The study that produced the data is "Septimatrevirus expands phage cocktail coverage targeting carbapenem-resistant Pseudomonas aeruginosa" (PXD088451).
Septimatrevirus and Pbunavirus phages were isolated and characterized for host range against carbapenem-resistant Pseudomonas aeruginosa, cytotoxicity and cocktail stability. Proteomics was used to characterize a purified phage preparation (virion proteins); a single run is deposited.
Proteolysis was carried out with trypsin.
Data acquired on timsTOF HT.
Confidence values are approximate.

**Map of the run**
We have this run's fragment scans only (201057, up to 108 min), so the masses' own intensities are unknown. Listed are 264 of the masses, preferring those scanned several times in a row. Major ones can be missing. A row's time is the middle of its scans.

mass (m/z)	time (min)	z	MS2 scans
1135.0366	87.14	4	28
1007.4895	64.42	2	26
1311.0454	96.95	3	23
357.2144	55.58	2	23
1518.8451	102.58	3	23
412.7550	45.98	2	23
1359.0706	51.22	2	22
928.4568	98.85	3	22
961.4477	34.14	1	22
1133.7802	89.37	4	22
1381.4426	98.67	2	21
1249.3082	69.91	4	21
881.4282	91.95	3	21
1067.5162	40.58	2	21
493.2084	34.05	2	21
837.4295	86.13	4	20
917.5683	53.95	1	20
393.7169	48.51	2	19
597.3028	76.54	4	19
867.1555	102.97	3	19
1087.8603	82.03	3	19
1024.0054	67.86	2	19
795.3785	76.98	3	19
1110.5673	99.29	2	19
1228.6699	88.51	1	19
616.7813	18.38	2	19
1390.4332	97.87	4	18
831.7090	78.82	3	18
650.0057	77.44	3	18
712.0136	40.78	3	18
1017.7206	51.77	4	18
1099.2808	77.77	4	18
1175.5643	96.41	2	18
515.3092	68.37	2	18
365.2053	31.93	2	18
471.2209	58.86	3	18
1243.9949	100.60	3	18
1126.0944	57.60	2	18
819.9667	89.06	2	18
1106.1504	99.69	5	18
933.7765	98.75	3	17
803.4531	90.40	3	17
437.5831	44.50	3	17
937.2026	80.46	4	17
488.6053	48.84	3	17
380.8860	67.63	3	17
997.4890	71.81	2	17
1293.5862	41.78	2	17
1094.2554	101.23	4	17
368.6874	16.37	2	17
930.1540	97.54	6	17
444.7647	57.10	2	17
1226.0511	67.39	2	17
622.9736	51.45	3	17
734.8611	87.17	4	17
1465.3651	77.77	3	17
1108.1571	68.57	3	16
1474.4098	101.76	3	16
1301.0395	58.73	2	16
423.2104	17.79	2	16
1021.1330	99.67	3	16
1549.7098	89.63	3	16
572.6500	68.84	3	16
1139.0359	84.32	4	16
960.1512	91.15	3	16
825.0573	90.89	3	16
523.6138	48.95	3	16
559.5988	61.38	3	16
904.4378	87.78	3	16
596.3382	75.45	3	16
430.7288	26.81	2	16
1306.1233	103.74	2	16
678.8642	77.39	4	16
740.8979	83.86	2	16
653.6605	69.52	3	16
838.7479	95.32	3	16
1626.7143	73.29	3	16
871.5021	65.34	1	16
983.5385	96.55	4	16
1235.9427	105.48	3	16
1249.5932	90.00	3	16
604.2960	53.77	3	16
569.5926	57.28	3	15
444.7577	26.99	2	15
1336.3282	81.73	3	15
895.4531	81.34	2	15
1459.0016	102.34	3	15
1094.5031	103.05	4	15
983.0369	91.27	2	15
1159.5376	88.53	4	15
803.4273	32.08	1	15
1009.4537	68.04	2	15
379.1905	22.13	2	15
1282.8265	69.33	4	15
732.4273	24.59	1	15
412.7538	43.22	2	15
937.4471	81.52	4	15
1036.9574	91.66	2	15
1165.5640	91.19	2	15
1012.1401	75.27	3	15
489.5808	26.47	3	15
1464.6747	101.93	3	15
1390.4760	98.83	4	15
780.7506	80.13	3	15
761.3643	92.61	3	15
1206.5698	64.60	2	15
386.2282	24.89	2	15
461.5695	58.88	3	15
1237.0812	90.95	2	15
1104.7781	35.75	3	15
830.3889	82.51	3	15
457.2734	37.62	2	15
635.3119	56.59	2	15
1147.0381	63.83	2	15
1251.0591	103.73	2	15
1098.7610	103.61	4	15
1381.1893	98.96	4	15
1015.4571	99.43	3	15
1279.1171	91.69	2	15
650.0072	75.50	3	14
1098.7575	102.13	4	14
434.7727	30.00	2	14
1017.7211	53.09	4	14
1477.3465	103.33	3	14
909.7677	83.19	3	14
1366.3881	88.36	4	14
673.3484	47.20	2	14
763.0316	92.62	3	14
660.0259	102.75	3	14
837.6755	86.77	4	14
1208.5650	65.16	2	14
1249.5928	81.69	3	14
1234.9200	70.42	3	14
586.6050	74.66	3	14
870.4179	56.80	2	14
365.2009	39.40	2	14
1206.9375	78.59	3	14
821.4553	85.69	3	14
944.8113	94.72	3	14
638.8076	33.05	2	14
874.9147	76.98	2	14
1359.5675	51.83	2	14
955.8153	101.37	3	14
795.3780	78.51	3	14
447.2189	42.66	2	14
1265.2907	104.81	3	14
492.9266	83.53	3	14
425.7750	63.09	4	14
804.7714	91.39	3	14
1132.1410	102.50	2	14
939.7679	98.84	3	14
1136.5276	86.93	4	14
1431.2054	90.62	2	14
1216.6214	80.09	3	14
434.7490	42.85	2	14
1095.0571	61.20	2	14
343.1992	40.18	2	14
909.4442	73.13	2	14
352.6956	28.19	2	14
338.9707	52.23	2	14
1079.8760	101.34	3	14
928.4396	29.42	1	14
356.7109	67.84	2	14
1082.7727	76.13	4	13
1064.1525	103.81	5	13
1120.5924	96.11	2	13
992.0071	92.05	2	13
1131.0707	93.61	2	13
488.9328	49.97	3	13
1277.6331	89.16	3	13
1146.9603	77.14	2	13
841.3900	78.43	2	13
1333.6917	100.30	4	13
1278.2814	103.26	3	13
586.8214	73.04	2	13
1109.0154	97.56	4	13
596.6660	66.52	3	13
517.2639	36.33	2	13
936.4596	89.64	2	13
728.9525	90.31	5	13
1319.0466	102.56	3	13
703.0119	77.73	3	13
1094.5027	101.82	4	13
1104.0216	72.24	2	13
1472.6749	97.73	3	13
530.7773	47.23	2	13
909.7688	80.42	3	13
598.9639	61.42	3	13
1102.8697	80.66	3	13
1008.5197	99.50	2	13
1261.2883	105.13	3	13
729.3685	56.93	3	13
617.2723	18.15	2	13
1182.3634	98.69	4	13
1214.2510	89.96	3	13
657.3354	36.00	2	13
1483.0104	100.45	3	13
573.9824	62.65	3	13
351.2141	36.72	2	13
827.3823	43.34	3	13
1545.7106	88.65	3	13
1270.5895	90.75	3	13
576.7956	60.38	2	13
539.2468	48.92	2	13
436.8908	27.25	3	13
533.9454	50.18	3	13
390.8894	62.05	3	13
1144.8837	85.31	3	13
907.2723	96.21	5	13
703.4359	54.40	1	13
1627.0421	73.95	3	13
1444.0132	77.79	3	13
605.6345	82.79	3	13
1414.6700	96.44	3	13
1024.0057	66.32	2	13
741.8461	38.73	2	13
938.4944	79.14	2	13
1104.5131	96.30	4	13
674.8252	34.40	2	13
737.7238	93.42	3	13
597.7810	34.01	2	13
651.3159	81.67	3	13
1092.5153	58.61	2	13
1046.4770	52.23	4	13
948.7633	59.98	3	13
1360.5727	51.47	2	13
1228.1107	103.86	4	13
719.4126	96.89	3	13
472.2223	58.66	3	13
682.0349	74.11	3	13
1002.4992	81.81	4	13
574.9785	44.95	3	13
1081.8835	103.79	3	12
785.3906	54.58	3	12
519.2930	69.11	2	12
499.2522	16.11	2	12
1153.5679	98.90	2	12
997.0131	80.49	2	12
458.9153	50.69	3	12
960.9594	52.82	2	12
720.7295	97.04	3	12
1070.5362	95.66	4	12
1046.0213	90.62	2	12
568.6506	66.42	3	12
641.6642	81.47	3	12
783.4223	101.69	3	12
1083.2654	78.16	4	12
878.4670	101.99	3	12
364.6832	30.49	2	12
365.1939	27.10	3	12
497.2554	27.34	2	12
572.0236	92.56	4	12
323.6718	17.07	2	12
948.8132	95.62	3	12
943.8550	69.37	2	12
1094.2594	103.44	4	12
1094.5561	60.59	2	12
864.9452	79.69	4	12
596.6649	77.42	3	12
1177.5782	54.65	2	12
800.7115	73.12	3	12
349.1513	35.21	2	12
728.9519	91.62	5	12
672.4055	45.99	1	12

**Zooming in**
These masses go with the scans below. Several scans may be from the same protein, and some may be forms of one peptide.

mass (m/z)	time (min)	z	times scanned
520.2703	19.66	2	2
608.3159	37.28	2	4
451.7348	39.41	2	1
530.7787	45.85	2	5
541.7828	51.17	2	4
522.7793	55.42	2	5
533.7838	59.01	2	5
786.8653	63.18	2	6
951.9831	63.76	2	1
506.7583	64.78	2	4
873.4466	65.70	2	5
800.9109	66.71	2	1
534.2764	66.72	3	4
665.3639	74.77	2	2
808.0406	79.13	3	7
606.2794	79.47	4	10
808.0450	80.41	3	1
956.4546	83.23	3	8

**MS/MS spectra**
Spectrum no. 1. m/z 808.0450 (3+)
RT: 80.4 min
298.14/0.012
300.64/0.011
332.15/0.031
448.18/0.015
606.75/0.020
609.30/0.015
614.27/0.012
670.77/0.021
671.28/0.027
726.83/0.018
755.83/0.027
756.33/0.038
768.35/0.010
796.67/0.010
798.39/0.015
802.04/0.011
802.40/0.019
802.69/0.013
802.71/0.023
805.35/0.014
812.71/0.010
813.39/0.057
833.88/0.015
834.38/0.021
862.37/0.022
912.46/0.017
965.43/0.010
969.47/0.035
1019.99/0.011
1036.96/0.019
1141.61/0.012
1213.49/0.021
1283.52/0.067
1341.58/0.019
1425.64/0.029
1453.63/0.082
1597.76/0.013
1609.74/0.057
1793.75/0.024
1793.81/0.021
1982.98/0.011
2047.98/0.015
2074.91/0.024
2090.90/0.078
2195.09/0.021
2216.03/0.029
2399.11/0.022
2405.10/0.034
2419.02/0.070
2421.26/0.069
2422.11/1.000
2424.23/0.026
Top hit: RDN(deam)GHQGEWMAGLGVGFNFGGSK
Est. probability: 0.75
Not ruled out: something unlisted (confidence 0.25)
Explained peaks:
298.14/0.012 "?"
300.64/0.011 "?"
332.15/0.031 "?"
448.18/0.015 "b_8++"
606.75/0.020 "b_10++"
609.30/0.015 "y_6"
614.27/0.012 "?"
670.77/0.021 "b_12++"
671.28/0.027 "b_12++ M+1"
726.83/0.018 "?"
755.83/0.027 "b_14++"
756.33/0.038 "b_14++ M+1"
768.35/0.010 "?"
796.67/0.010 "?"
798.39/0.015 "?"
802.04/0.011 "precursor-H2O+++"
802.40/0.019 "?"
802.69/0.013 "?"
802.71/0.023 "?"
805.35/0.014 "b_15++"
812.71/0.010 "?"
813.39/0.057 "y_8"
833.88/0.015 "b_16++"
834.38/0.021 "b_16++ M+1"
862.37/0.022 "?"
912.46/0.017 "y_9"
965.43/0.010 "?"
969.47/0.035 "y_10"
1019.99/0.011 "?"
1036.96/0.019 "?"
1141.61/0.012 "?"
1213.49/0.021 "?"
1283.52/0.067 "b_11"
1341.58/0.019 "?"
1425.64/0.029 "a_13"
1453.63/0.082 "b_13"
1597.76/0.013 "?"
1609.74/0.057 "b_15"
1793.75/0.024 "?"
1793.81/0.021 "?"
1982.98/0.011 "?"
2047.98/0.015 "?"
2074.91/0.024 "b_19"
2090.90/0.078 "?"
2195.09/0.021 "?"
2216.03/0.029 "?"
2399.11/0.022 "?"
2405.10/0.034 "?"
2419.02/0.070 "?"
2421.26/0.069 "?"
2422.11/1.000 "precursor"
2424.23/0.026 "?"

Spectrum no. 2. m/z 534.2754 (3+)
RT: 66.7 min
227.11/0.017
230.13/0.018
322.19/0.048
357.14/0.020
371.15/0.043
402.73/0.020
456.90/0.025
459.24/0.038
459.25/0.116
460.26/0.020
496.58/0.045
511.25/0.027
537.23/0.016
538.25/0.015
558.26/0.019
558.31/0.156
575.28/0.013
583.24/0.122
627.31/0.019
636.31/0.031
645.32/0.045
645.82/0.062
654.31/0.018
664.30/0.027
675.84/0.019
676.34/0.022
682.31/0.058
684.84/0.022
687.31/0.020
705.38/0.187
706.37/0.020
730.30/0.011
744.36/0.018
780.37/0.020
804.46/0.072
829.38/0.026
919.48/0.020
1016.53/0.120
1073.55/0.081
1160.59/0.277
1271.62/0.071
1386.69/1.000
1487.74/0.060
Top hit: ITPESGPDVFVHFR
Est. probability: 0.99
Explained peaks:
227.11/0.017 "?"
230.13/0.018 "?"
322.19/0.048 "y_2"
357.14/0.020 "internal-SGPD"
371.15/0.043 "internal-PESG"
402.73/0.020 "y_6++"
456.90/0.025 "?"
459.24/0.038 "?"
459.25/0.116 "y_3"
460.26/0.020 "?"
496.58/0.045 "y_13+++"
511.25/0.027 "?"
537.23/0.016 "?"
538.25/0.015 "?"
558.26/0.019 "?"
558.31/0.156 "y_4"
575.28/0.013 "?"
583.24/0.122 "internal-PESGPD"
627.31/0.019 "?"
636.31/0.031 "y_11-H2O++"
645.32/0.045 "y_11++"
645.82/0.062 "y_11++ M+1"
654.31/0.018 "?"
664.30/0.027 "?"
675.84/0.019 "?"
676.34/0.022 "?"
682.31/0.058 "?"
684.84/0.022 "y_12-H2O++"
687.31/0.020 "?"
705.38/0.187 "y_5"
706.37/0.020 "?"
730.30/0.011 "?"
744.36/0.018 "y_13++"
780.37/0.020 "?"
804.46/0.072 "y_6"
829.38/0.026 "?"
919.48/0.020 "y_7"
1016.53/0.120 "y_8"
1073.55/0.081 "y_9"
1160.59/0.277 "y_10"
1271.62/0.071 "y_11-H2O"
1386.69/1.000 "y_12"
1487.74/0.060 "y_13"

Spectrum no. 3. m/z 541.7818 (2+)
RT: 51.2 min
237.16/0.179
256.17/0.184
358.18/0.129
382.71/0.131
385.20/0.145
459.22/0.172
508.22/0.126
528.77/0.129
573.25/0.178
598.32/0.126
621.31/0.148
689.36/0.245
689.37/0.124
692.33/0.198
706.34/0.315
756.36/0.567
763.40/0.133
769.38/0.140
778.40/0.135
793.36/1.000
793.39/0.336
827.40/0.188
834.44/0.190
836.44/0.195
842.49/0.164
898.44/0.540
Top hit: AIAAALDM(ox)YK
Est. probability: 0.90
Explained peaks:
237.16/0.179 "?"
256.17/0.184 "b_3"
358.18/0.129 "?"
382.71/0.131 "?"
385.20/0.145 "?"
459.22/0.172 "?"
508.22/0.126 "?"
528.77/0.129 "?"
573.25/0.178 "?"
598.32/0.126 "?"
621.31/0.148 "?"
689.36/0.245 "?"
689.37/0.124 "?"
692.33/0.198 "?"
706.34/0.315 "?"
756.36/0.567 "y_6"
763.40/0.133 "y_7-CH4SO"
769.38/0.140 "?"
778.40/0.135 "?"
793.36/1.000 "?"
793.39/0.336 "?"
827.40/0.188 "y_7"
834.44/0.190 "y_8-CH4SO"
836.44/0.195 "?"
842.49/0.164 "?"
898.44/0.540 "y_8"

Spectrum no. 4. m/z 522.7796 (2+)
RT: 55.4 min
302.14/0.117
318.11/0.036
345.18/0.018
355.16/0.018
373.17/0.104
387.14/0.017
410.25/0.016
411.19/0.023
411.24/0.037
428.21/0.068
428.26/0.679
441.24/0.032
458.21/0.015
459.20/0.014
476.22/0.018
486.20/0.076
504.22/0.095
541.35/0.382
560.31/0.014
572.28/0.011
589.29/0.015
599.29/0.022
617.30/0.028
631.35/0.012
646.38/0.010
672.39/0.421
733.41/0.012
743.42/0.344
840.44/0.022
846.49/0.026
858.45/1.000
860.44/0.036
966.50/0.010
Top hit: SVDAMIPVGR
Est. probability: 0.99
Explained peaks:
302.14/0.117 "b_3"
318.11/0.036 "internal-DAM"
345.18/0.018 "a_4"
355.16/0.018 "b_4-H2O"
373.17/0.104 "b_4"
387.14/0.017 "?"
410.25/0.016 "y_4-H2O"
411.19/0.023 "?"
411.24/0.037 "y_4-NH3"
428.21/0.068 "?"
428.26/0.679 "y_4"
441.24/0.032 "?"
458.21/0.015 "?"
459.20/0.014 "?"
476.22/0.018 "a_5"
486.20/0.076 "b_5-H2O"
504.22/0.095 "b_5"
541.35/0.382 "y_5"
560.31/0.014 "?"
572.28/0.011 "?"
589.29/0.015 "?"
599.29/0.022 "b_6-H2O"
617.30/0.028 "b_6"
631.35/0.012 "?"
646.38/0.010 "?"
672.39/0.421 "y_6"
733.41/0.012 "?"
743.42/0.344 "y_7"
840.44/0.022 "y_8-H2O"
846.49/0.026 "?"
858.45/1.000 "y_8"
860.44/0.036 "?"
966.50/0.010 "?"

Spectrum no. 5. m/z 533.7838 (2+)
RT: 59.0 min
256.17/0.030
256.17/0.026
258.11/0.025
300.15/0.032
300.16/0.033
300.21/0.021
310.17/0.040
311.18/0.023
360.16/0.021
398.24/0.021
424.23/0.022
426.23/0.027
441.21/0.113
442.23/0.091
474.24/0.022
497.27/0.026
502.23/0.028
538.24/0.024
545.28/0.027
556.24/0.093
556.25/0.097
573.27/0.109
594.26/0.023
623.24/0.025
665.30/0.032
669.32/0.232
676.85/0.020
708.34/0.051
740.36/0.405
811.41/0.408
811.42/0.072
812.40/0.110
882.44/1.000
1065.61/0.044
Compared with scan 3, this peptide measures about 16.00 Da lighter. The peaks in common include that scan's b_3. Shifted by that mass: that scan's y_6 to 740.36, y_7 to 811.41, y_8 to 882.44.
Top hit: AIAAALDMYK
Est. probability: 0.99
Explained peaks:
256.17/0.030 "b_3"
256.17/0.026 "?"
258.11/0.025 "?"
300.15/0.032 "?"
300.16/0.033 "?"
300.21/0.021 "?"
310.17/0.040 "y_2"
311.18/0.023 "?"
360.16/0.021 "?"
398.24/0.021 "b_5"
424.23/0.022 "?"
426.23/0.027 "?"
441.21/0.113 "y_3"
442.23/0.091 "?"
474.24/0.022 "?"
497.27/0.026 "?"
502.23/0.028 "?"
538.24/0.024 "y_4-H2O"
545.28/0.027 "?"
556.24/0.093 "y_4"
556.25/0.097 "?"
573.27/0.109 "?"
594.26/0.023 "?"
623.24/0.025 "?"
665.30/0.032 "?"
669.32/0.232 "y_5"
676.85/0.020 "?"
708.34/0.051 "?"
740.36/0.405 "y_6"
811.41/0.408 "y_7"
811.42/0.072 "?"
812.40/0.110 "?"
882.44/1.000 "y_8"
1065.61/0.044 "?"

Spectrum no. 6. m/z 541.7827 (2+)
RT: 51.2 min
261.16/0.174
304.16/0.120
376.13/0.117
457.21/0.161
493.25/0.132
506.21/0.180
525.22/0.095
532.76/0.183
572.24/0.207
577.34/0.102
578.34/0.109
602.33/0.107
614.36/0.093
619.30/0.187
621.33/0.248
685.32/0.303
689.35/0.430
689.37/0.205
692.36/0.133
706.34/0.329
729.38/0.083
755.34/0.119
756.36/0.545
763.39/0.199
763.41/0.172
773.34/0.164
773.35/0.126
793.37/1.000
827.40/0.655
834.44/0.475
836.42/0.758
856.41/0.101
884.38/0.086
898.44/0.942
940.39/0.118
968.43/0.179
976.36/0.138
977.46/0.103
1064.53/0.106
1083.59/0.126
Same precursor as scan 3 and at about the same time. The peaks in common include scan 3's y_6, y_7 and y_8.
Top hit: AIAAALDM(ox)YK
Est. probability: 0.99
Explained peaks:
261.16/0.174 "?"
304.16/0.120 "?"
376.13/0.117 "?"
457.21/0.161 "y_3"
493.25/0.132 "?"
506.21/0.180 "?"
525.22/0.095 "?"
532.76/0.183 "?"
572.24/0.207 "y_4"
577.34/0.102 "?"
578.34/0.109 "?"
602.33/0.107 "?"
614.36/0.093 "?"
619.30/0.187 "?"
621.33/0.248 "y_5-CH4SO"
685.32/0.303 "y_5"
689.35/0.430 "?"
689.37/0.205 "?"
692.36/0.133 "y_6-CH4SO"
706.34/0.329 "?"
729.38/0.083 "?"
755.34/0.119 "?"
756.36/0.545 "y_6"
763.39/0.199 "?"
763.41/0.172 "?"
773.34/0.164 "?"
773.35/0.126 "?"
793.37/1.000 "?"
827.40/0.655 "y_7"
834.44/0.475 "y_8-CH4SO"
836.42/0.758 "?"
856.41/0.101 "?"
884.38/0.086 "?"
898.44/0.942 "y_8"
940.39/0.118 "?"
968.43/0.179 "?"
976.36/0.138 "?"
977.46/0.103 "?"
1064.53/0.106 "?"
1083.59/0.126 "?"

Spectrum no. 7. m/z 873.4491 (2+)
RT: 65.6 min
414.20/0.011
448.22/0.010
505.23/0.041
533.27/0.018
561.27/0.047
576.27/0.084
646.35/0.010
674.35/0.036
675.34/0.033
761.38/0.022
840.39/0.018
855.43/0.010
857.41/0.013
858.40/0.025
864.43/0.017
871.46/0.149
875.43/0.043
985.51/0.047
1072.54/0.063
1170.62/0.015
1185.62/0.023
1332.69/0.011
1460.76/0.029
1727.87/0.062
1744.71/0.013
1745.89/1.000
Top hit: LGDQFLSNPVVAGGESR
Est. probability: 0.99
Explained peaks:
414.20/0.011 "b_4"
448.22/0.010 "y_4"
505.23/0.041 "y_5"
533.27/0.018 "a_5"
561.27/0.047 "b_5"
576.27/0.084 "y_6"
646.35/0.010 "a_6"
674.35/0.036 "b_6"
675.34/0.033 "y_7"
761.38/0.022 "b_7"
840.39/0.018 "?"
855.43/0.010 "?"
857.41/0.013 "b_8-H2O"
858.40/0.025 "b_8-NH3"
864.43/0.017 "precursor-H2O++"
871.46/0.149 "y_9"
875.43/0.043 "b_8"
985.51/0.047 "y_10"
1072.54/0.063 "y_11"
1170.62/0.015 "b_11"
1185.62/0.023 "y_12"
1332.69/0.011 "y_13"
1460.76/0.029 "y_14"
1727.87/0.062 "?"
1744.71/0.013 "?"
1745.89/1.000 "precursor"

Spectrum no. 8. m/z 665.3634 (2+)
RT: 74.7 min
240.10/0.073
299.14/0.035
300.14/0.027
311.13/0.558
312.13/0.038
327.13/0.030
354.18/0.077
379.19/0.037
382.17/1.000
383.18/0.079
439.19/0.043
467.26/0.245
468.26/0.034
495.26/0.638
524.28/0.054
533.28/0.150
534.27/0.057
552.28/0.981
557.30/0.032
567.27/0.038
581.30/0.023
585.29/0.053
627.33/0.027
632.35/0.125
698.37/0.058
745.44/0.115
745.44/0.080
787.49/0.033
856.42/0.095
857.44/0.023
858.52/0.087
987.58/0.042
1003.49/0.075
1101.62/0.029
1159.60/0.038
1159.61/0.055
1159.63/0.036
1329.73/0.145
Top hit: VAGDELLVWTAR
Est. probability: 0.90
Explained peaks:
240.10/0.073 "?"
299.14/0.035 "?"
300.14/0.027 "?"
311.13/0.558 "?"
312.13/0.038 "?"
327.13/0.030 "?"
354.18/0.077 "?"
379.19/0.037 "?"
382.17/1.000 "?"
383.18/0.079 "?"
439.19/0.043 "?"
467.26/0.245 "?"
468.26/0.034 "?"
495.26/0.638 "?"
524.28/0.054 "?"
533.28/0.150 "y_4"
534.27/0.057 "?"
552.28/0.981 "?"
557.30/0.032 "?"
567.27/0.038 "b_6-H2O"
581.30/0.023 "?"
585.29/0.053 "b_6"
627.33/0.027 "?"
632.35/0.125 "y_5"
698.37/0.058 "b_7"
745.44/0.115 "y_6"
745.44/0.080 "?"
787.49/0.033 "?"
856.42/0.095 "?"
857.44/0.023 "?"
858.52/0.087 "y_7"
987.58/0.042 "?"
1003.49/0.075 "?"
1101.62/0.029 "?"
1159.60/0.038 "?"
1159.61/0.055 "y_10"
1159.63/0.036 "?"
1329.73/0.145 "?"

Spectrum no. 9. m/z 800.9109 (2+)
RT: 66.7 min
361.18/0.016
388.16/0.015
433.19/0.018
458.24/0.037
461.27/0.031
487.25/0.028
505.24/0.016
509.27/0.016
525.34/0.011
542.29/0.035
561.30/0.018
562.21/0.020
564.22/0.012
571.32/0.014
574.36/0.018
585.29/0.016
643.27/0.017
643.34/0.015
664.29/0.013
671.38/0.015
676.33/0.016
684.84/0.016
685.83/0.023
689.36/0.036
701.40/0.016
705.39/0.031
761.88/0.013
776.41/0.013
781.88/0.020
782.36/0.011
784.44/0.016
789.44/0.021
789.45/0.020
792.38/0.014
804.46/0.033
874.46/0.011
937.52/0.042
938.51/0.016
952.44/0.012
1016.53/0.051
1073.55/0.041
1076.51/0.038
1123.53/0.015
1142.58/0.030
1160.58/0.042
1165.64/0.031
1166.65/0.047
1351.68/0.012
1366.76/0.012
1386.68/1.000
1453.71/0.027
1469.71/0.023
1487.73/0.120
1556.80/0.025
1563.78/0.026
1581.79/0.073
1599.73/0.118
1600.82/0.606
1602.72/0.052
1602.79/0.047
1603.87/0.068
Same neutral mass as scan 2, in a different charge state and at about the same time. Recurring here: scan 2's y_5, y_6, y_8, y_9, y_10, y_12 and y_13.
Top hit: ITPESGPDVFVHFR
Est. probability: 0.99
Explained peaks:
361.18/0.016 "?"
388.16/0.015 "?"
433.19/0.018 "?"
458.24/0.037 "?"
461.27/0.031 "?"
487.25/0.028 "?"
505.24/0.016 "?"
509.27/0.016 "?"
525.34/0.011 "?"
542.29/0.035 "?"
561.30/0.018 "?"
562.21/0.020 "?"
564.22/0.012 "?"
571.32/0.014 "?"
574.36/0.018 "?"
585.29/0.016 "b_6"
643.27/0.017 "?"
643.34/0.015 "?"
664.29/0.013 "?"
671.38/0.015 "?"
676.33/0.016 "?"
684.84/0.016 "y_12-H2O++"
685.83/0.023 "?"
689.36/0.036 "?"
701.40/0.016 "?"
705.39/0.031 "y_5"
761.88/0.013 "?"
776.41/0.013 "?"
781.88/0.020 "?"
782.36/0.011 "?"
784.44/0.016 "?"
789.44/0.021 "?"
789.45/0.020 "?"
792.38/0.014 "?"
804.46/0.033 "y_6"
874.46/0.011 "?"
937.52/0.042 "?"
938.51/0.016 "?"
952.44/0.012 "?"
1016.53/0.051 "y_8"
1073.55/0.041 "y_9"
1076.51/0.038 "?"
1123.53/0.015 "?"
1142.58/0.030 "b_11"
1160.58/0.042 "y_10"
1165.64/0.031 "?"
1166.65/0.047 "?"
1351.68/0.012 "?"
1366.76/0.012 "?"
1386.68/1.000 "y_12"
1453.71/0.027 "?"
1469.71/0.023 "y_13-H2O"
1487.73/0.120 "y_13"
1556.80/0.025 "?"
1563.78/0.026 "?"
1581.79/0.073 "?"
1599.73/0.118 "?"
1600.82/0.606 "precursor"
1602.72/0.052 "?"
1602.79/0.047 "?"
1603.87/0.068 "?"

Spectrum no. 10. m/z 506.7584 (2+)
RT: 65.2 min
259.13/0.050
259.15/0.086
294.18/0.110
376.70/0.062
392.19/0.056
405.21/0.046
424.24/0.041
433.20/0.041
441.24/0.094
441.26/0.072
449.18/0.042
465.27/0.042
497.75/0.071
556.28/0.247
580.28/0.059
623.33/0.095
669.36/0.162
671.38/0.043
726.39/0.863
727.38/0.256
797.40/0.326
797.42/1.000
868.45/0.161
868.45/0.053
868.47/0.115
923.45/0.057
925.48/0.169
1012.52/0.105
Top hit: SGAAGIDFFK
Est. probability: 0.99
Explained peaks:
259.13/0.050 "?"
259.15/0.086 "?"
294.18/0.110 "y_2"
376.70/0.062 "?"
392.19/0.056 "?"
405.21/0.046 "?"
424.24/0.041 "?"
433.20/0.041 "?"
441.24/0.094 "?"
441.26/0.072 "y_3"
449.18/0.042 "?"
465.27/0.042 "?"
497.75/0.071 "precursor-H2O++"
556.28/0.247 "y_4"
580.28/0.059 "?"
623.33/0.095 "?"
669.36/0.162 "y_5"
671.38/0.043 "?"
726.39/0.863 "y_6"
727.38/0.256 "?"
797.40/0.326 "?"
797.42/1.000 "y_7"
868.45/0.161 "?"
868.45/0.053 "y_8"
868.47/0.115 "?"
923.45/0.057 "?"
925.48/0.169 "y_9"
1012.52/0.105 "precursor"

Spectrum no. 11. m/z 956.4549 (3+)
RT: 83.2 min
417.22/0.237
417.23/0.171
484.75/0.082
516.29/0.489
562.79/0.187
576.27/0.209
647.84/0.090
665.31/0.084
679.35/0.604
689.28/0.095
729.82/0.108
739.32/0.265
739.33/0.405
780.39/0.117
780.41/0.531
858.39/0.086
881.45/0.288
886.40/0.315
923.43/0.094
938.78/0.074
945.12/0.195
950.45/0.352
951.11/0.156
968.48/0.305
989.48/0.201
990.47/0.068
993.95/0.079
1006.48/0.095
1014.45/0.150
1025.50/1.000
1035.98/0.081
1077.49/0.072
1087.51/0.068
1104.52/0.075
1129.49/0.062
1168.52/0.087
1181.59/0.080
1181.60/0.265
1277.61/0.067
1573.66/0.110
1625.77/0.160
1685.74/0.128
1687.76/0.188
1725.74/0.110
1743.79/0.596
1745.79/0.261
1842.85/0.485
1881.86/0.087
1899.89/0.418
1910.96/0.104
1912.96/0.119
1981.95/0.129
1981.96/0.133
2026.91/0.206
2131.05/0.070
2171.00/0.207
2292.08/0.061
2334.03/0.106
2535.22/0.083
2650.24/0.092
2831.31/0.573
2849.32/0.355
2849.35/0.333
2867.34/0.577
Top hit: ISDPYYFQDLDTDLGVGSTTYVNQR
Est. probability: 0.99
Explained peaks:
417.22/0.237 "y_3"
417.23/0.171 "?"
484.75/0.082 "y_8++"
516.29/0.489 "y_4"
562.79/0.187 "y_10++"
576.27/0.209 "b_5"
647.84/0.090 "y_12++"
665.31/0.084 "?"
679.35/0.604 "y_5"
689.28/0.095 "?"
729.82/0.108 "?"
739.32/0.265 "?"
739.33/0.405 "b_6"
780.39/0.117 "?"
780.41/0.531 "y_6"
858.39/0.086 "?"
881.45/0.288 "y_7"
886.40/0.315 "b_7"
923.43/0.094 "?"
938.78/0.074 "?"
945.12/0.195 "?"
950.45/0.352 "precursor-H2O+++"
951.11/0.156 "?"
968.48/0.305 "y_8"
989.48/0.201 "?"
990.47/0.068 "?"
993.95/0.079 "?"
1006.48/0.095 "?"
1014.45/0.150 "b_8"
1025.50/1.000 "y_9"
1035.98/0.081 "?"
1077.49/0.072 "?"
1087.51/0.068 "?"
1104.52/0.075 "?"
1129.49/0.062 "b_9"
1168.52/0.087 "?"
1181.59/0.080 "y_11"
1181.60/0.265 "?"
1277.61/0.067 "?"
1573.66/0.110 "b_13"
1625.77/0.160 "y_15"
1685.74/0.128 "?"
1687.76/0.188 "?"
1725.74/0.110 "b_15-H2O"
1743.79/0.596 "b_15"
1745.79/0.261 "?"
1842.85/0.485 "b_16"
1881.86/0.087 "b_17-H2O"
1899.89/0.418 "b_17"
1910.96/0.104 "?"
1912.96/0.119 "?"
1981.95/0.129 "y_18"
1981.96/0.133 "?"
2026.91/0.206 "?"
2131.05/0.070 "?"
2171.00/0.207 "b_20-H2O"
2292.08/0.061 "y_20"
2334.03/0.106 "b_21-H2O"
2535.22/0.083 "?"
2650.24/0.092 "?"
2831.31/0.573 "?"
2849.32/0.355 "?"
2849.35/0.333 "?"
2867.34/0.577 "precursor"

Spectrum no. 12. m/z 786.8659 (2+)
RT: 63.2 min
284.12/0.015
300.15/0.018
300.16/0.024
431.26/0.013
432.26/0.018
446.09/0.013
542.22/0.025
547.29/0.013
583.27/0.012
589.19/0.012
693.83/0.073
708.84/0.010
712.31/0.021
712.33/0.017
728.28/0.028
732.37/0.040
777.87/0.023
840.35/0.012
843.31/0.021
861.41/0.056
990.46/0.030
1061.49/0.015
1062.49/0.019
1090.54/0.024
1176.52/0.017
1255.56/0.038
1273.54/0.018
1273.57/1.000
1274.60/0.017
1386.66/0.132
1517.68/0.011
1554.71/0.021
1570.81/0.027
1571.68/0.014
Top hit: DALPDAEEWDGVAGK
Est. probability: 0.99
Explained peaks:
284.12/0.015 "?"
300.15/0.018 "?"
300.16/0.024 "b_3"
431.26/0.013 "y_5"
432.26/0.018 "?"
446.09/0.013 "?"
542.22/0.025 "?"
547.29/0.013 "?"
583.27/0.012 "b_6"
589.19/0.012 "?"
693.83/0.073 "y_13++"
708.84/0.010 "?"
712.31/0.021 "b_7"
712.33/0.017 "?"
728.28/0.028 "?"
732.37/0.040 "y_7"
777.87/0.023 "?"
840.35/0.012 "?"
843.31/0.021 "?"
861.41/0.056 "y_8"
990.46/0.030 "y_9"
1061.49/0.015 "y_10"
1062.49/0.019 "y_10 M+1"
1090.54/0.024 "?"
1176.52/0.017 "y_11"
1255.56/0.038 "y_12-H2O"
1273.54/0.018 "?"
1273.57/1.000 "y_12"
1274.60/0.017 "?"
1386.66/0.132 "y_13"
1517.68/0.011 "?"
1554.71/0.021 "?"
1570.81/0.027 "?"
1571.68/0.014 "?"

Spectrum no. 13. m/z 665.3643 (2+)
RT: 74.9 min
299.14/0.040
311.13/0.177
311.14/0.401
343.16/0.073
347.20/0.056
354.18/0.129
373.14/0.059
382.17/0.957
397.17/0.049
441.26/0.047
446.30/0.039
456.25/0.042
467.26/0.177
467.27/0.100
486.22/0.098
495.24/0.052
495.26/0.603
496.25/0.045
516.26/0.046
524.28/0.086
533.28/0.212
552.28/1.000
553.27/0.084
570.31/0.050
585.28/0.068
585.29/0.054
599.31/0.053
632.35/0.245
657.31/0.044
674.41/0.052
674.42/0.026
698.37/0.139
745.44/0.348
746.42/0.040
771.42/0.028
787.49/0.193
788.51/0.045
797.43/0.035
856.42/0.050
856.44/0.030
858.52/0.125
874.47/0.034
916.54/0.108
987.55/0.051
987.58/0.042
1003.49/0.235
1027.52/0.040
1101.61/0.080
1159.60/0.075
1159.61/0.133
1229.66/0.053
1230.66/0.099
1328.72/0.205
The same precursor as scan 8 and at about the same time. Recurring here: scan 8's b_6, b_7, y_4, y_5, y_6, y_7 and y_10.
Top hit: VAGDELLVWTAR
Est. probability: 0.99
Explained peaks:
299.14/0.040 "?"
311.13/0.177 "?"
311.14/0.401 "?"
343.16/0.073 "b_4"
347.20/0.056 "y_3"
354.18/0.129 "?"
373.14/0.059 "internal-AGDE"
382.17/0.957 "?"
397.17/0.049 "?"
441.26/0.047 "?"
446.30/0.039 "?"
456.25/0.042 "?"
467.26/0.177 "?"
467.27/0.100 "?"
486.22/0.098 "?"
495.24/0.052 "?"
495.26/0.603 "?"
496.25/0.045 "?"
516.26/0.046 "y_4-NH3"
524.28/0.086 "?"
533.28/0.212 "y_4"
552.28/1.000 "?"
553.27/0.084 "?"
570.31/0.050 "?"
585.28/0.068 "?"
585.29/0.054 "b_6"
599.31/0.053 "?"
632.35/0.245 "y_5"
657.31/0.044 "?"
674.41/0.052 "?"
674.42/0.026 "?"
698.37/0.139 "b_7"
745.44/0.348 "y_6"
746.42/0.040 "?"
771.42/0.028 "?"
787.49/0.193 "?"
788.51/0.045 "?"
797.43/0.035 "?"
856.42/0.050 "?"
856.44/0.030 "?"
858.52/0.125 "y_7"
874.47/0.034 "?"
916.54/0.108 "?"
987.55/0.051 "?"
987.58/0.042 "?"
1003.49/0.235 "?"
1027.52/0.040 "?"
1101.61/0.080 "?"
1159.60/0.075 "?"
1159.61/0.133 "y_10"
1229.66/0.053 "?"
1230.66/0.099 "y_11"
1328.72/0.205 "?"

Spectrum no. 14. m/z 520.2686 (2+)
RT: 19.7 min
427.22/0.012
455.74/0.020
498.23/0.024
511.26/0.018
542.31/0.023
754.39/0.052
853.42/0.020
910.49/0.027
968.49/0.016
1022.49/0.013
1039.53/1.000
Top hit: ERPDAQRPA
Est. probability: 0.99
Explained peaks:
427.22/0.012 "b_7++"
455.74/0.020 "y_8++"
498.23/0.024 "b_4"
511.26/0.018 "precursor-H2O++"
542.31/0.023 "y_5"
754.39/0.052 "y_7"
853.42/0.020 "b_7"
910.49/0.027 "y_8"
968.49/0.016 "?"
1022.49/0.013 "?"
1039.53/1.000 "precursor"

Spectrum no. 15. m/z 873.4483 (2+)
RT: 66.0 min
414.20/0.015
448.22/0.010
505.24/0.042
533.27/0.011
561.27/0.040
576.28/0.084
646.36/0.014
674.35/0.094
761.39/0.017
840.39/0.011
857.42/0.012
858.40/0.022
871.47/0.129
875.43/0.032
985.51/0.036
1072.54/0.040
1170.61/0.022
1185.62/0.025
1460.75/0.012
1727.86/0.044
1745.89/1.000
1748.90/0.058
Same precursor as scan 7 and at about the same time. Recurring here: scan 7's y_4, y_5, y_6, y_9, y_10, y_11, y_12 and y_14.
Top hit: LGDQFLSNPVVAGGESR
Est. probability: 0.99
Explained peaks:
414.20/0.015 "b_4"
448.22/0.010 "y_4"
505.24/0.042 "y_5"
533.27/0.011 "a_5"
561.27/0.040 "b_5"
576.28/0.084 "y_6"
646.36/0.014 "a_6"
674.35/0.094 "b_6"
761.39/0.017 "b_7"
840.39/0.011 "?"
857.42/0.012 "b_8-H2O"
858.40/0.022 "b_8-NH3"
871.47/0.129 "y_9"
875.43/0.032 "b_8"
985.51/0.036 "y_10"
1072.54/0.040 "y_11"
1170.61/0.022 "b_11"
1185.62/0.025 "y_12"
1460.75/0.012 "y_14"
1727.86/0.044 "?"
1745.89/1.000 "precursor"
1748.90/0.058 "?"

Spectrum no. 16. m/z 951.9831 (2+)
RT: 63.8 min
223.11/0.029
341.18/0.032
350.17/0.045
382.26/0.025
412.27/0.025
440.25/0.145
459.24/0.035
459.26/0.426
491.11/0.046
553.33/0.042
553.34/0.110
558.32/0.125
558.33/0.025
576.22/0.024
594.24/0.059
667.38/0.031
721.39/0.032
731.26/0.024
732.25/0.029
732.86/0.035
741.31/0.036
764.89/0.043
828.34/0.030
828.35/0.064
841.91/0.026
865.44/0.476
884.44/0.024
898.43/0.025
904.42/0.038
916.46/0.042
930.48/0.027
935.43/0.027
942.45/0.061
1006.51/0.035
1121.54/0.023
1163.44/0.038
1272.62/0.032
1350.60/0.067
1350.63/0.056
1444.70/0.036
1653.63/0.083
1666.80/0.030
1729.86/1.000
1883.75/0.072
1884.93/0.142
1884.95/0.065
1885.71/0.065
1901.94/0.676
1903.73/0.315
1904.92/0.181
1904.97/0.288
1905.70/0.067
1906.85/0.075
Top hit: ATPAVLNN(deam)DGLDYVPTNK
Est. probability: 0.60
Not ruled out: ATPAVLNNDGLDYVPTNK picked at isotope +1 (confidence 0.30)
The 1 Da shift has two readings: isotope or deamidation.
Explained peaks under the best match:
223.11/0.029 "?"
341.18/0.032 "b_4"
350.17/0.045 "?"
382.26/0.025 "?"
412.27/0.025 "?"
440.25/0.145 "b_5"
459.24/0.035 "?"
459.26/0.426 "y_4"
491.11/0.046 "?"
553.33/0.042 "?"
553.34/0.110 "b_6"
558.32/0.125 "y_5"
558.33/0.025 "?"
576.22/0.024 "?"
594.24/0.059 "?"
667.38/0.031 "b_7"
721.39/0.032 "y_6"
731.26/0.024 "?"
732.25/0.029 "?"
732.86/0.035 "?"
741.31/0.036 "?"
764.89/0.043 "?"
828.34/0.030 "?"
828.35/0.064 "?"
841.91/0.026 "?"
865.44/0.476 "?"
884.44/0.024 "?"
898.43/0.025 "?"
904.42/0.038 "?"
916.46/0.042 "y_17++"
930.48/0.027 "?"
935.43/0.027 "?"
942.45/0.061 "?"
1006.51/0.035 "y_9"
1121.54/0.023 "y_10"
1163.44/0.038 "?"
1272.62/0.032 "?"
1350.60/0.067 "?"
1350.63/0.056 "y_12"
1444.70/0.036 "b_14"
1653.63/0.083 "?"
1666.80/0.030 "?"
1729.86/1.000 "?"
1883.75/0.072 "?"
1884.93/0.142 "?"
1884.95/0.065 "?"
1885.71/0.065 "?"
1901.94/0.676 "?"
1903.73/0.315 "?"
1904.92/0.181 "?"
1904.97/0.288 "?"
1905.70/0.067 "?"
1906.85/0.075 "?"

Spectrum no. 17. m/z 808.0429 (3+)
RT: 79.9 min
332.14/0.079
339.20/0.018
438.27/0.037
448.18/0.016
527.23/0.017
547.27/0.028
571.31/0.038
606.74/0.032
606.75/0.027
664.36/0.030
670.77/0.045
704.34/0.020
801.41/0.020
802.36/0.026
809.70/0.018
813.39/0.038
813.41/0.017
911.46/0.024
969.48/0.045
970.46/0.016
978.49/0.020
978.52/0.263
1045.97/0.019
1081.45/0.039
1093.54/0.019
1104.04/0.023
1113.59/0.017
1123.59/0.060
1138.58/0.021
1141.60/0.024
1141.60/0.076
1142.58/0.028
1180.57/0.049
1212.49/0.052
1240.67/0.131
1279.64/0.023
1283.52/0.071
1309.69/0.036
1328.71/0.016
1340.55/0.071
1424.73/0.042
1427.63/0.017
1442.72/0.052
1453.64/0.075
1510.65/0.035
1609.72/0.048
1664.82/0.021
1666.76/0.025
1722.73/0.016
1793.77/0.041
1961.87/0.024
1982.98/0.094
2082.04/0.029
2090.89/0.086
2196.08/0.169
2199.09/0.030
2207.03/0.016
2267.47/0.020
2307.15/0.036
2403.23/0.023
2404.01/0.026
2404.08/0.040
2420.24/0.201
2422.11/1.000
Top hit: RDN(deam)GHQGEWMAGLGVGFNFGGSK
Est. probability: 0.80
Not ruled out: something unlisted (confidence 0.20)
Explained peaks:
332.14/0.079 "?"
339.20/0.018 "?"
438.27/0.037 "?"
448.18/0.016 "b_8++"
527.23/0.017 "?"
547.27/0.028 "?"
571.31/0.038 "?"
606.74/0.032 "b_10++"
606.75/0.027 "?"
664.36/0.030 "?"
670.77/0.045 "b_12++"
704.34/0.020 "?"
801.41/0.020 "?"
802.36/0.026 "precursor-NH3+++"
809.70/0.018 "?"
813.39/0.038 "y_8"
813.41/0.017 "?"
911.46/0.024 "?"
969.48/0.045 "y_10"
970.46/0.016 "?"
978.49/0.020 "?"
978.52/0.263 "?"
1045.97/0.019 "?"
1081.45/0.039 "b_9"
1093.54/0.019 "?"
1104.04/0.023 "?"
1113.59/0.017 "?"
1123.59/0.060 "?"
1138.58/0.021 "?"
1141.60/0.024 "?"
1141.60/0.076 "?"
1142.58/0.028 "?"
1180.57/0.049 "?"
1212.49/0.052 "b_10"
1240.67/0.131 "?"
1279.64/0.023 "?"
1283.52/0.071 "b_11"
1309.69/0.036 "?"
1328.71/0.016 "?"
1340.55/0.071 "b_12"
1424.73/0.042 "?"
1427.63/0.017 "?"
1442.72/0.052 "?"
1453.64/0.075 "b_13"
1510.65/0.035 "b_14"
1609.72/0.048 "b_15"
1664.82/0.021 "?"
1666.76/0.025 "b_16"
1722.73/0.016 "?"
1793.77/0.041 "?"
1961.87/0.024 "y_19-NH3"
1982.98/0.094 "?"
2082.04/0.029 "?"
2090.89/0.086 "?"
2196.08/0.169 "?"
2199.09/0.030 "?"
2207.03/0.016 "?"
2267.47/0.020 "?"
2307.15/0.036 "?"
2403.23/0.023 "?"
2404.01/0.026 "?"
2404.08/0.040 "?"
2420.24/0.201 "?"
2422.11/1.000 "precursor"

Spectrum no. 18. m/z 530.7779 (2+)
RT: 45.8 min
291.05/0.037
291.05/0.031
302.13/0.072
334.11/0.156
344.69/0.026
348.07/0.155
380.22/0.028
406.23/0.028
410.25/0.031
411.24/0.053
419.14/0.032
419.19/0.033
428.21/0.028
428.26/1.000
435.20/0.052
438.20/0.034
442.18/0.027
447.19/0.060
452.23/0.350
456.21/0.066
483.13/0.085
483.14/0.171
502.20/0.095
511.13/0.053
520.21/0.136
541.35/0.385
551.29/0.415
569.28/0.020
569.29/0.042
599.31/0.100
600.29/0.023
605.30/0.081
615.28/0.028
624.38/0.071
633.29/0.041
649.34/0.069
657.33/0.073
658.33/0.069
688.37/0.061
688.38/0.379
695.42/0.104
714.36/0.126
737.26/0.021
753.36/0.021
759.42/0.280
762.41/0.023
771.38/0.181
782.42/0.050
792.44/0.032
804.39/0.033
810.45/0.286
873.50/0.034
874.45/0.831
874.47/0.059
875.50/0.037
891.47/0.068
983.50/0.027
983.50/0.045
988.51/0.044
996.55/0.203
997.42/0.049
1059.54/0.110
Compared with scan 4, this peptide measures about 16.00 Da heavier. Shared peaks include scan 4's b_3, y_4 and y_5. Shifted by that mass: that scan's b_5 to 520.21, b_6 to 633.29, y_6 to 688.38, y_7 to 759.42, y_8 to 874.45.
Top hit: SVDAM(ox)IPVGR
Est. probability: 0.99
Explained peaks:
291.05/0.037 "?"
291.05/0.031 "?"
302.13/0.072 "b_3"
334.11/0.156 "internal-DAM(ox)"
344.69/0.026 "y_6++"
348.07/0.155 "?"
380.22/0.028 "y_7++"
406.23/0.028 "?"
410.25/0.031 "y_4-H2O"
411.24/0.053 "y_4-NH3"
419.14/0.032 "?"
419.19/0.033 "?"
428.21/0.028 "?"
428.26/1.000 "y_4"
435.20/0.052 "?"
438.20/0.034 "?"
442.18/0.027 "?"
447.19/0.060 "?"
452.23/0.350 "?"
456.21/0.066 "b_5-CH4SO"
483.13/0.085 "?"
483.14/0.171 "?"
502.20/0.095 "b_5-H2O"
511.13/0.053 "?"
520.21/0.136 "b_5"
541.35/0.385 "y_5"
551.29/0.415 "?"
569.28/0.020 "?"
569.29/0.042 "b_6-CH4SO"
599.31/0.100 "?"
600.29/0.023 "?"
605.30/0.081 "a_6"
615.28/0.028 "b_6-H2O"
624.38/0.071 "?"
633.29/0.041 "b_6"
649.34/0.069 "?"
657.33/0.073 "?"
658.33/0.069 "?"
688.37/0.061 "?"
688.38/0.379 "y_6"
695.42/0.104 "y_7-CH4SO"
714.36/0.126 "?"
737.26/0.021 "?"
753.36/0.021 "?"
759.42/0.280 "y_7"
762.41/0.023 "?"
771.38/0.181 "?"
782.42/0.050 "?"
792.44/0.032 "?"
804.39/0.033 "?"
810.45/0.286 "y_8-CH4SO"
873.50/0.034 "?"
874.45/0.831 "y_8"
874.47/0.059 "?"
875.50/0.037 "?"
891.47/0.068 "?"
983.50/0.027 "?"
983.50/0.045 "?"
988.51/0.044 "?"
996.55/0.203 "?"
997.42/0.049 "?"
1059.54/0.110 "?"

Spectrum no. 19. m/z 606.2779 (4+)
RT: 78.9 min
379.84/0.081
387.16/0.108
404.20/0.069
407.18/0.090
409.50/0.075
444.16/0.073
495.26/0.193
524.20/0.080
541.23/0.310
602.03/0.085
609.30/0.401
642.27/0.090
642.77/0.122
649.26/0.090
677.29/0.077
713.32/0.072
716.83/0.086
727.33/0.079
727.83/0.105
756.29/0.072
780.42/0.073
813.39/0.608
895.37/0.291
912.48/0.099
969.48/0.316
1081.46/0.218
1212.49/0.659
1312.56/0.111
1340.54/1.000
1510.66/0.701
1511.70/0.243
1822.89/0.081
Top hit: RDN(deam)GHQGEWMAGLGVGFNFGGSK
Est. probability: 0.95
Explained peaks:
379.84/0.081 "?"
387.16/0.108 "b_3"
404.20/0.069 "?"
407.18/0.090 "?"
409.50/0.075 "?"
444.16/0.073 "?"
495.26/0.193 "y_5"
524.20/0.080 "?"
541.23/0.310 "b_9++"
602.03/0.085 "precursor-NH3++++"
609.30/0.401 "y_6"
642.27/0.090 "b_11++"
642.77/0.122 "?"
649.26/0.090 "?"
677.29/0.077 "?"
713.32/0.072 "?"
716.83/0.086 "?"
727.33/0.079 "?"
727.83/0.105 "?"
756.29/0.072 "?"
780.42/0.073 "?"
813.39/0.608 "y_8"
895.37/0.291 "b_8"
912.48/0.099 "?"
969.48/0.316 "y_10"
1081.46/0.218 "b_9"
1212.49/0.659 "b_10"
1312.56/0.111 "?"
1340.54/1.000 "b_12"
1510.66/0.701 "b_14"
1511.70/0.243 "?"
1822.89/0.081 "?"

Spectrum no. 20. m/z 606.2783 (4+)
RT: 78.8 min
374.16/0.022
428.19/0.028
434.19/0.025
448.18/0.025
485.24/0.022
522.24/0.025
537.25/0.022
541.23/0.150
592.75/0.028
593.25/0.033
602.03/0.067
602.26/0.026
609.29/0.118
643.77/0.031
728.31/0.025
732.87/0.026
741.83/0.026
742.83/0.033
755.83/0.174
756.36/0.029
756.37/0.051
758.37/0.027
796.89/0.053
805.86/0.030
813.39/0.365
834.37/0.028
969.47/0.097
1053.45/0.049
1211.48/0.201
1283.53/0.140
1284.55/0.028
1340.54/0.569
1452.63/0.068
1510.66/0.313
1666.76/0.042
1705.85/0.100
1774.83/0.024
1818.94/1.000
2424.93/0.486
Same precursor as scan 19 and at about the same time. Recurring here: that scan's b_9++, b_12, b_14, y_6, y_8 and y_10.
Top hit: RDN(deam)GHQGEWMAGLGVGFNFGGSK
Est. probability: 0.80
Not ruled out: something unlisted (confidence 0.20)
Explained peaks:
374.16/0.022 "?"
428.19/0.028 "?"
434.19/0.025 "?"
448.18/0.025 "b_8++"
485.24/0.022 "y_10++"
522.24/0.025 "?"
537.25/0.022 "b_15+++"
541.23/0.150 "b_9++"
592.75/0.028 "?"
593.25/0.033 "?"
602.03/0.067 "precursor-NH3++++"
602.26/0.026 "?"
609.29/0.118 "y_6"
643.77/0.031 "?"
728.31/0.025 "?"
732.87/0.026 "?"
741.83/0.026 "?"
742.83/0.033 "?"
755.83/0.174 "b_14++"
756.36/0.029 "?"
756.37/0.051 "y_7"
758.37/0.027 "?"
796.89/0.053 "?"
805.86/0.030 "?"
813.39/0.365 "y_8"
834.37/0.028 "?"
969.47/0.097 "y_10"
1053.45/0.049 "?"
1211.48/0.201 "?"
1283.53/0.140 "b_11"
1284.55/0.028 "?"
1340.54/0.569 "b_12"
1452.63/0.068 "?"
1510.66/0.313 "b_14"
1666.76/0.042 "b_16"
1705.85/0.100 "?"
1774.83/0.024 "?"
1818.94/1.000 "?"
2424.93/0.486 "?"

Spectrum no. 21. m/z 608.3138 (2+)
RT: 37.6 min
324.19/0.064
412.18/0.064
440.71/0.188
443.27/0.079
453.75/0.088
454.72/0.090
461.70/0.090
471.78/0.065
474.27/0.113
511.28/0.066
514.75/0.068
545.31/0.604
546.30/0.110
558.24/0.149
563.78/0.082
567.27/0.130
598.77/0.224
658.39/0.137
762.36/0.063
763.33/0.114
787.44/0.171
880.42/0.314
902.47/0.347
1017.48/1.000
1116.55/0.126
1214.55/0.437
Top hit: VVDDEIAAAGQK
Est. probability: 0.99
Explained peaks:
324.19/0.064 "?"
412.18/0.064 "?"
440.71/0.188 "?"
443.27/0.079 "?"
453.75/0.088 "?"
454.72/0.090 "?"
461.70/0.090 "?"
471.78/0.065 "?"
474.27/0.113 "y_5"
511.28/0.066 "?"
514.75/0.068 "?"
545.31/0.604 "y_6"
546.30/0.110 "?"
558.24/0.149 "b_5"
563.78/0.082 "?"
567.27/0.130 "?"
598.77/0.224 "?"
658.39/0.137 "y_7"
762.36/0.063 "?"
763.33/0.114 "?"
787.44/0.171 "y_8"
880.42/0.314 "?"
902.47/0.347 "y_9"
1017.48/1.000 "y_10"
1116.55/0.126 "y_11"
1214.55/0.437 "?"

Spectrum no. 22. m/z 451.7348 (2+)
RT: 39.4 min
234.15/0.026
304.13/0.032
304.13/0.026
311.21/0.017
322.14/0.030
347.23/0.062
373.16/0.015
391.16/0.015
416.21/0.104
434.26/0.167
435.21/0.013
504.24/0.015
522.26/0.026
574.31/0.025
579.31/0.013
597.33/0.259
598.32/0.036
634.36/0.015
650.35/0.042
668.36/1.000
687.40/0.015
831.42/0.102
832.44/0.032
Top hit: AYAYSLSK
Est. probability: 0.99
Explained peaks:
234.15/0.026 "y_2"
304.13/0.032 "?"
304.13/0.026 "?"
311.21/0.017 "?"
322.14/0.030 "?"
347.23/0.062 "y_3"
373.16/0.015 "?"
391.16/0.015 "?"
416.21/0.104 "y_7++"
434.26/0.167 "y_4"
435.21/0.013 "?"
504.24/0.015 "?"
522.26/0.026 "?"
574.31/0.025 "?"
579.31/0.013 "y_5-H2O"
597.33/0.259 "y_5"
598.32/0.036 "?"
634.36/0.015 "?"
650.35/0.042 "y_6-H2O"
668.36/1.000 "y_6"
687.40/0.015 "?"
831.42/0.102 "y_7"
832.44/0.032 "?"

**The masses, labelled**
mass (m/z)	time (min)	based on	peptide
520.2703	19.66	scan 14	ERPDAQRPA
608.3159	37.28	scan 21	VVDDEIAAAGQK
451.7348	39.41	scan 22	AYAYSLSK
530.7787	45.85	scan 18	SVDAM(ox)IPVGR
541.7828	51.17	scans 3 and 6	AIAAALDM(ox)YK
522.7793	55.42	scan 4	SVDAMIPVGR
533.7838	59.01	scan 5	AIAAALDMYK
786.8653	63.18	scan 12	DALPDAEEWDGVAGK
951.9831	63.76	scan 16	ATPAVLNN(deam)DGLDYVPTNK (uncertain)
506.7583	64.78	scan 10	SGAAGIDFFK
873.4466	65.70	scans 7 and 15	LGDQFLSNPVVAGGESR
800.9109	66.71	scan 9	ITPESGPDVFVHFR
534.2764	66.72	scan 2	ITPESGPDVFVHFR
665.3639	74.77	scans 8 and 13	VAGDELLVWTAR
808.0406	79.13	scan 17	RDN(deam)GHQGEWMAGLGVGFNFGGSK (uncertain)
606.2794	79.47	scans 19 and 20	RDN(deam)GHQGEWMAGLGVGFNFGGSK
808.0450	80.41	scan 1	RDN(deam)GHQGEWMAGLGVGFNFGGSK (uncertain)
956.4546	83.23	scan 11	ISDPYYFQDLDTDLGVGSTTYVNQR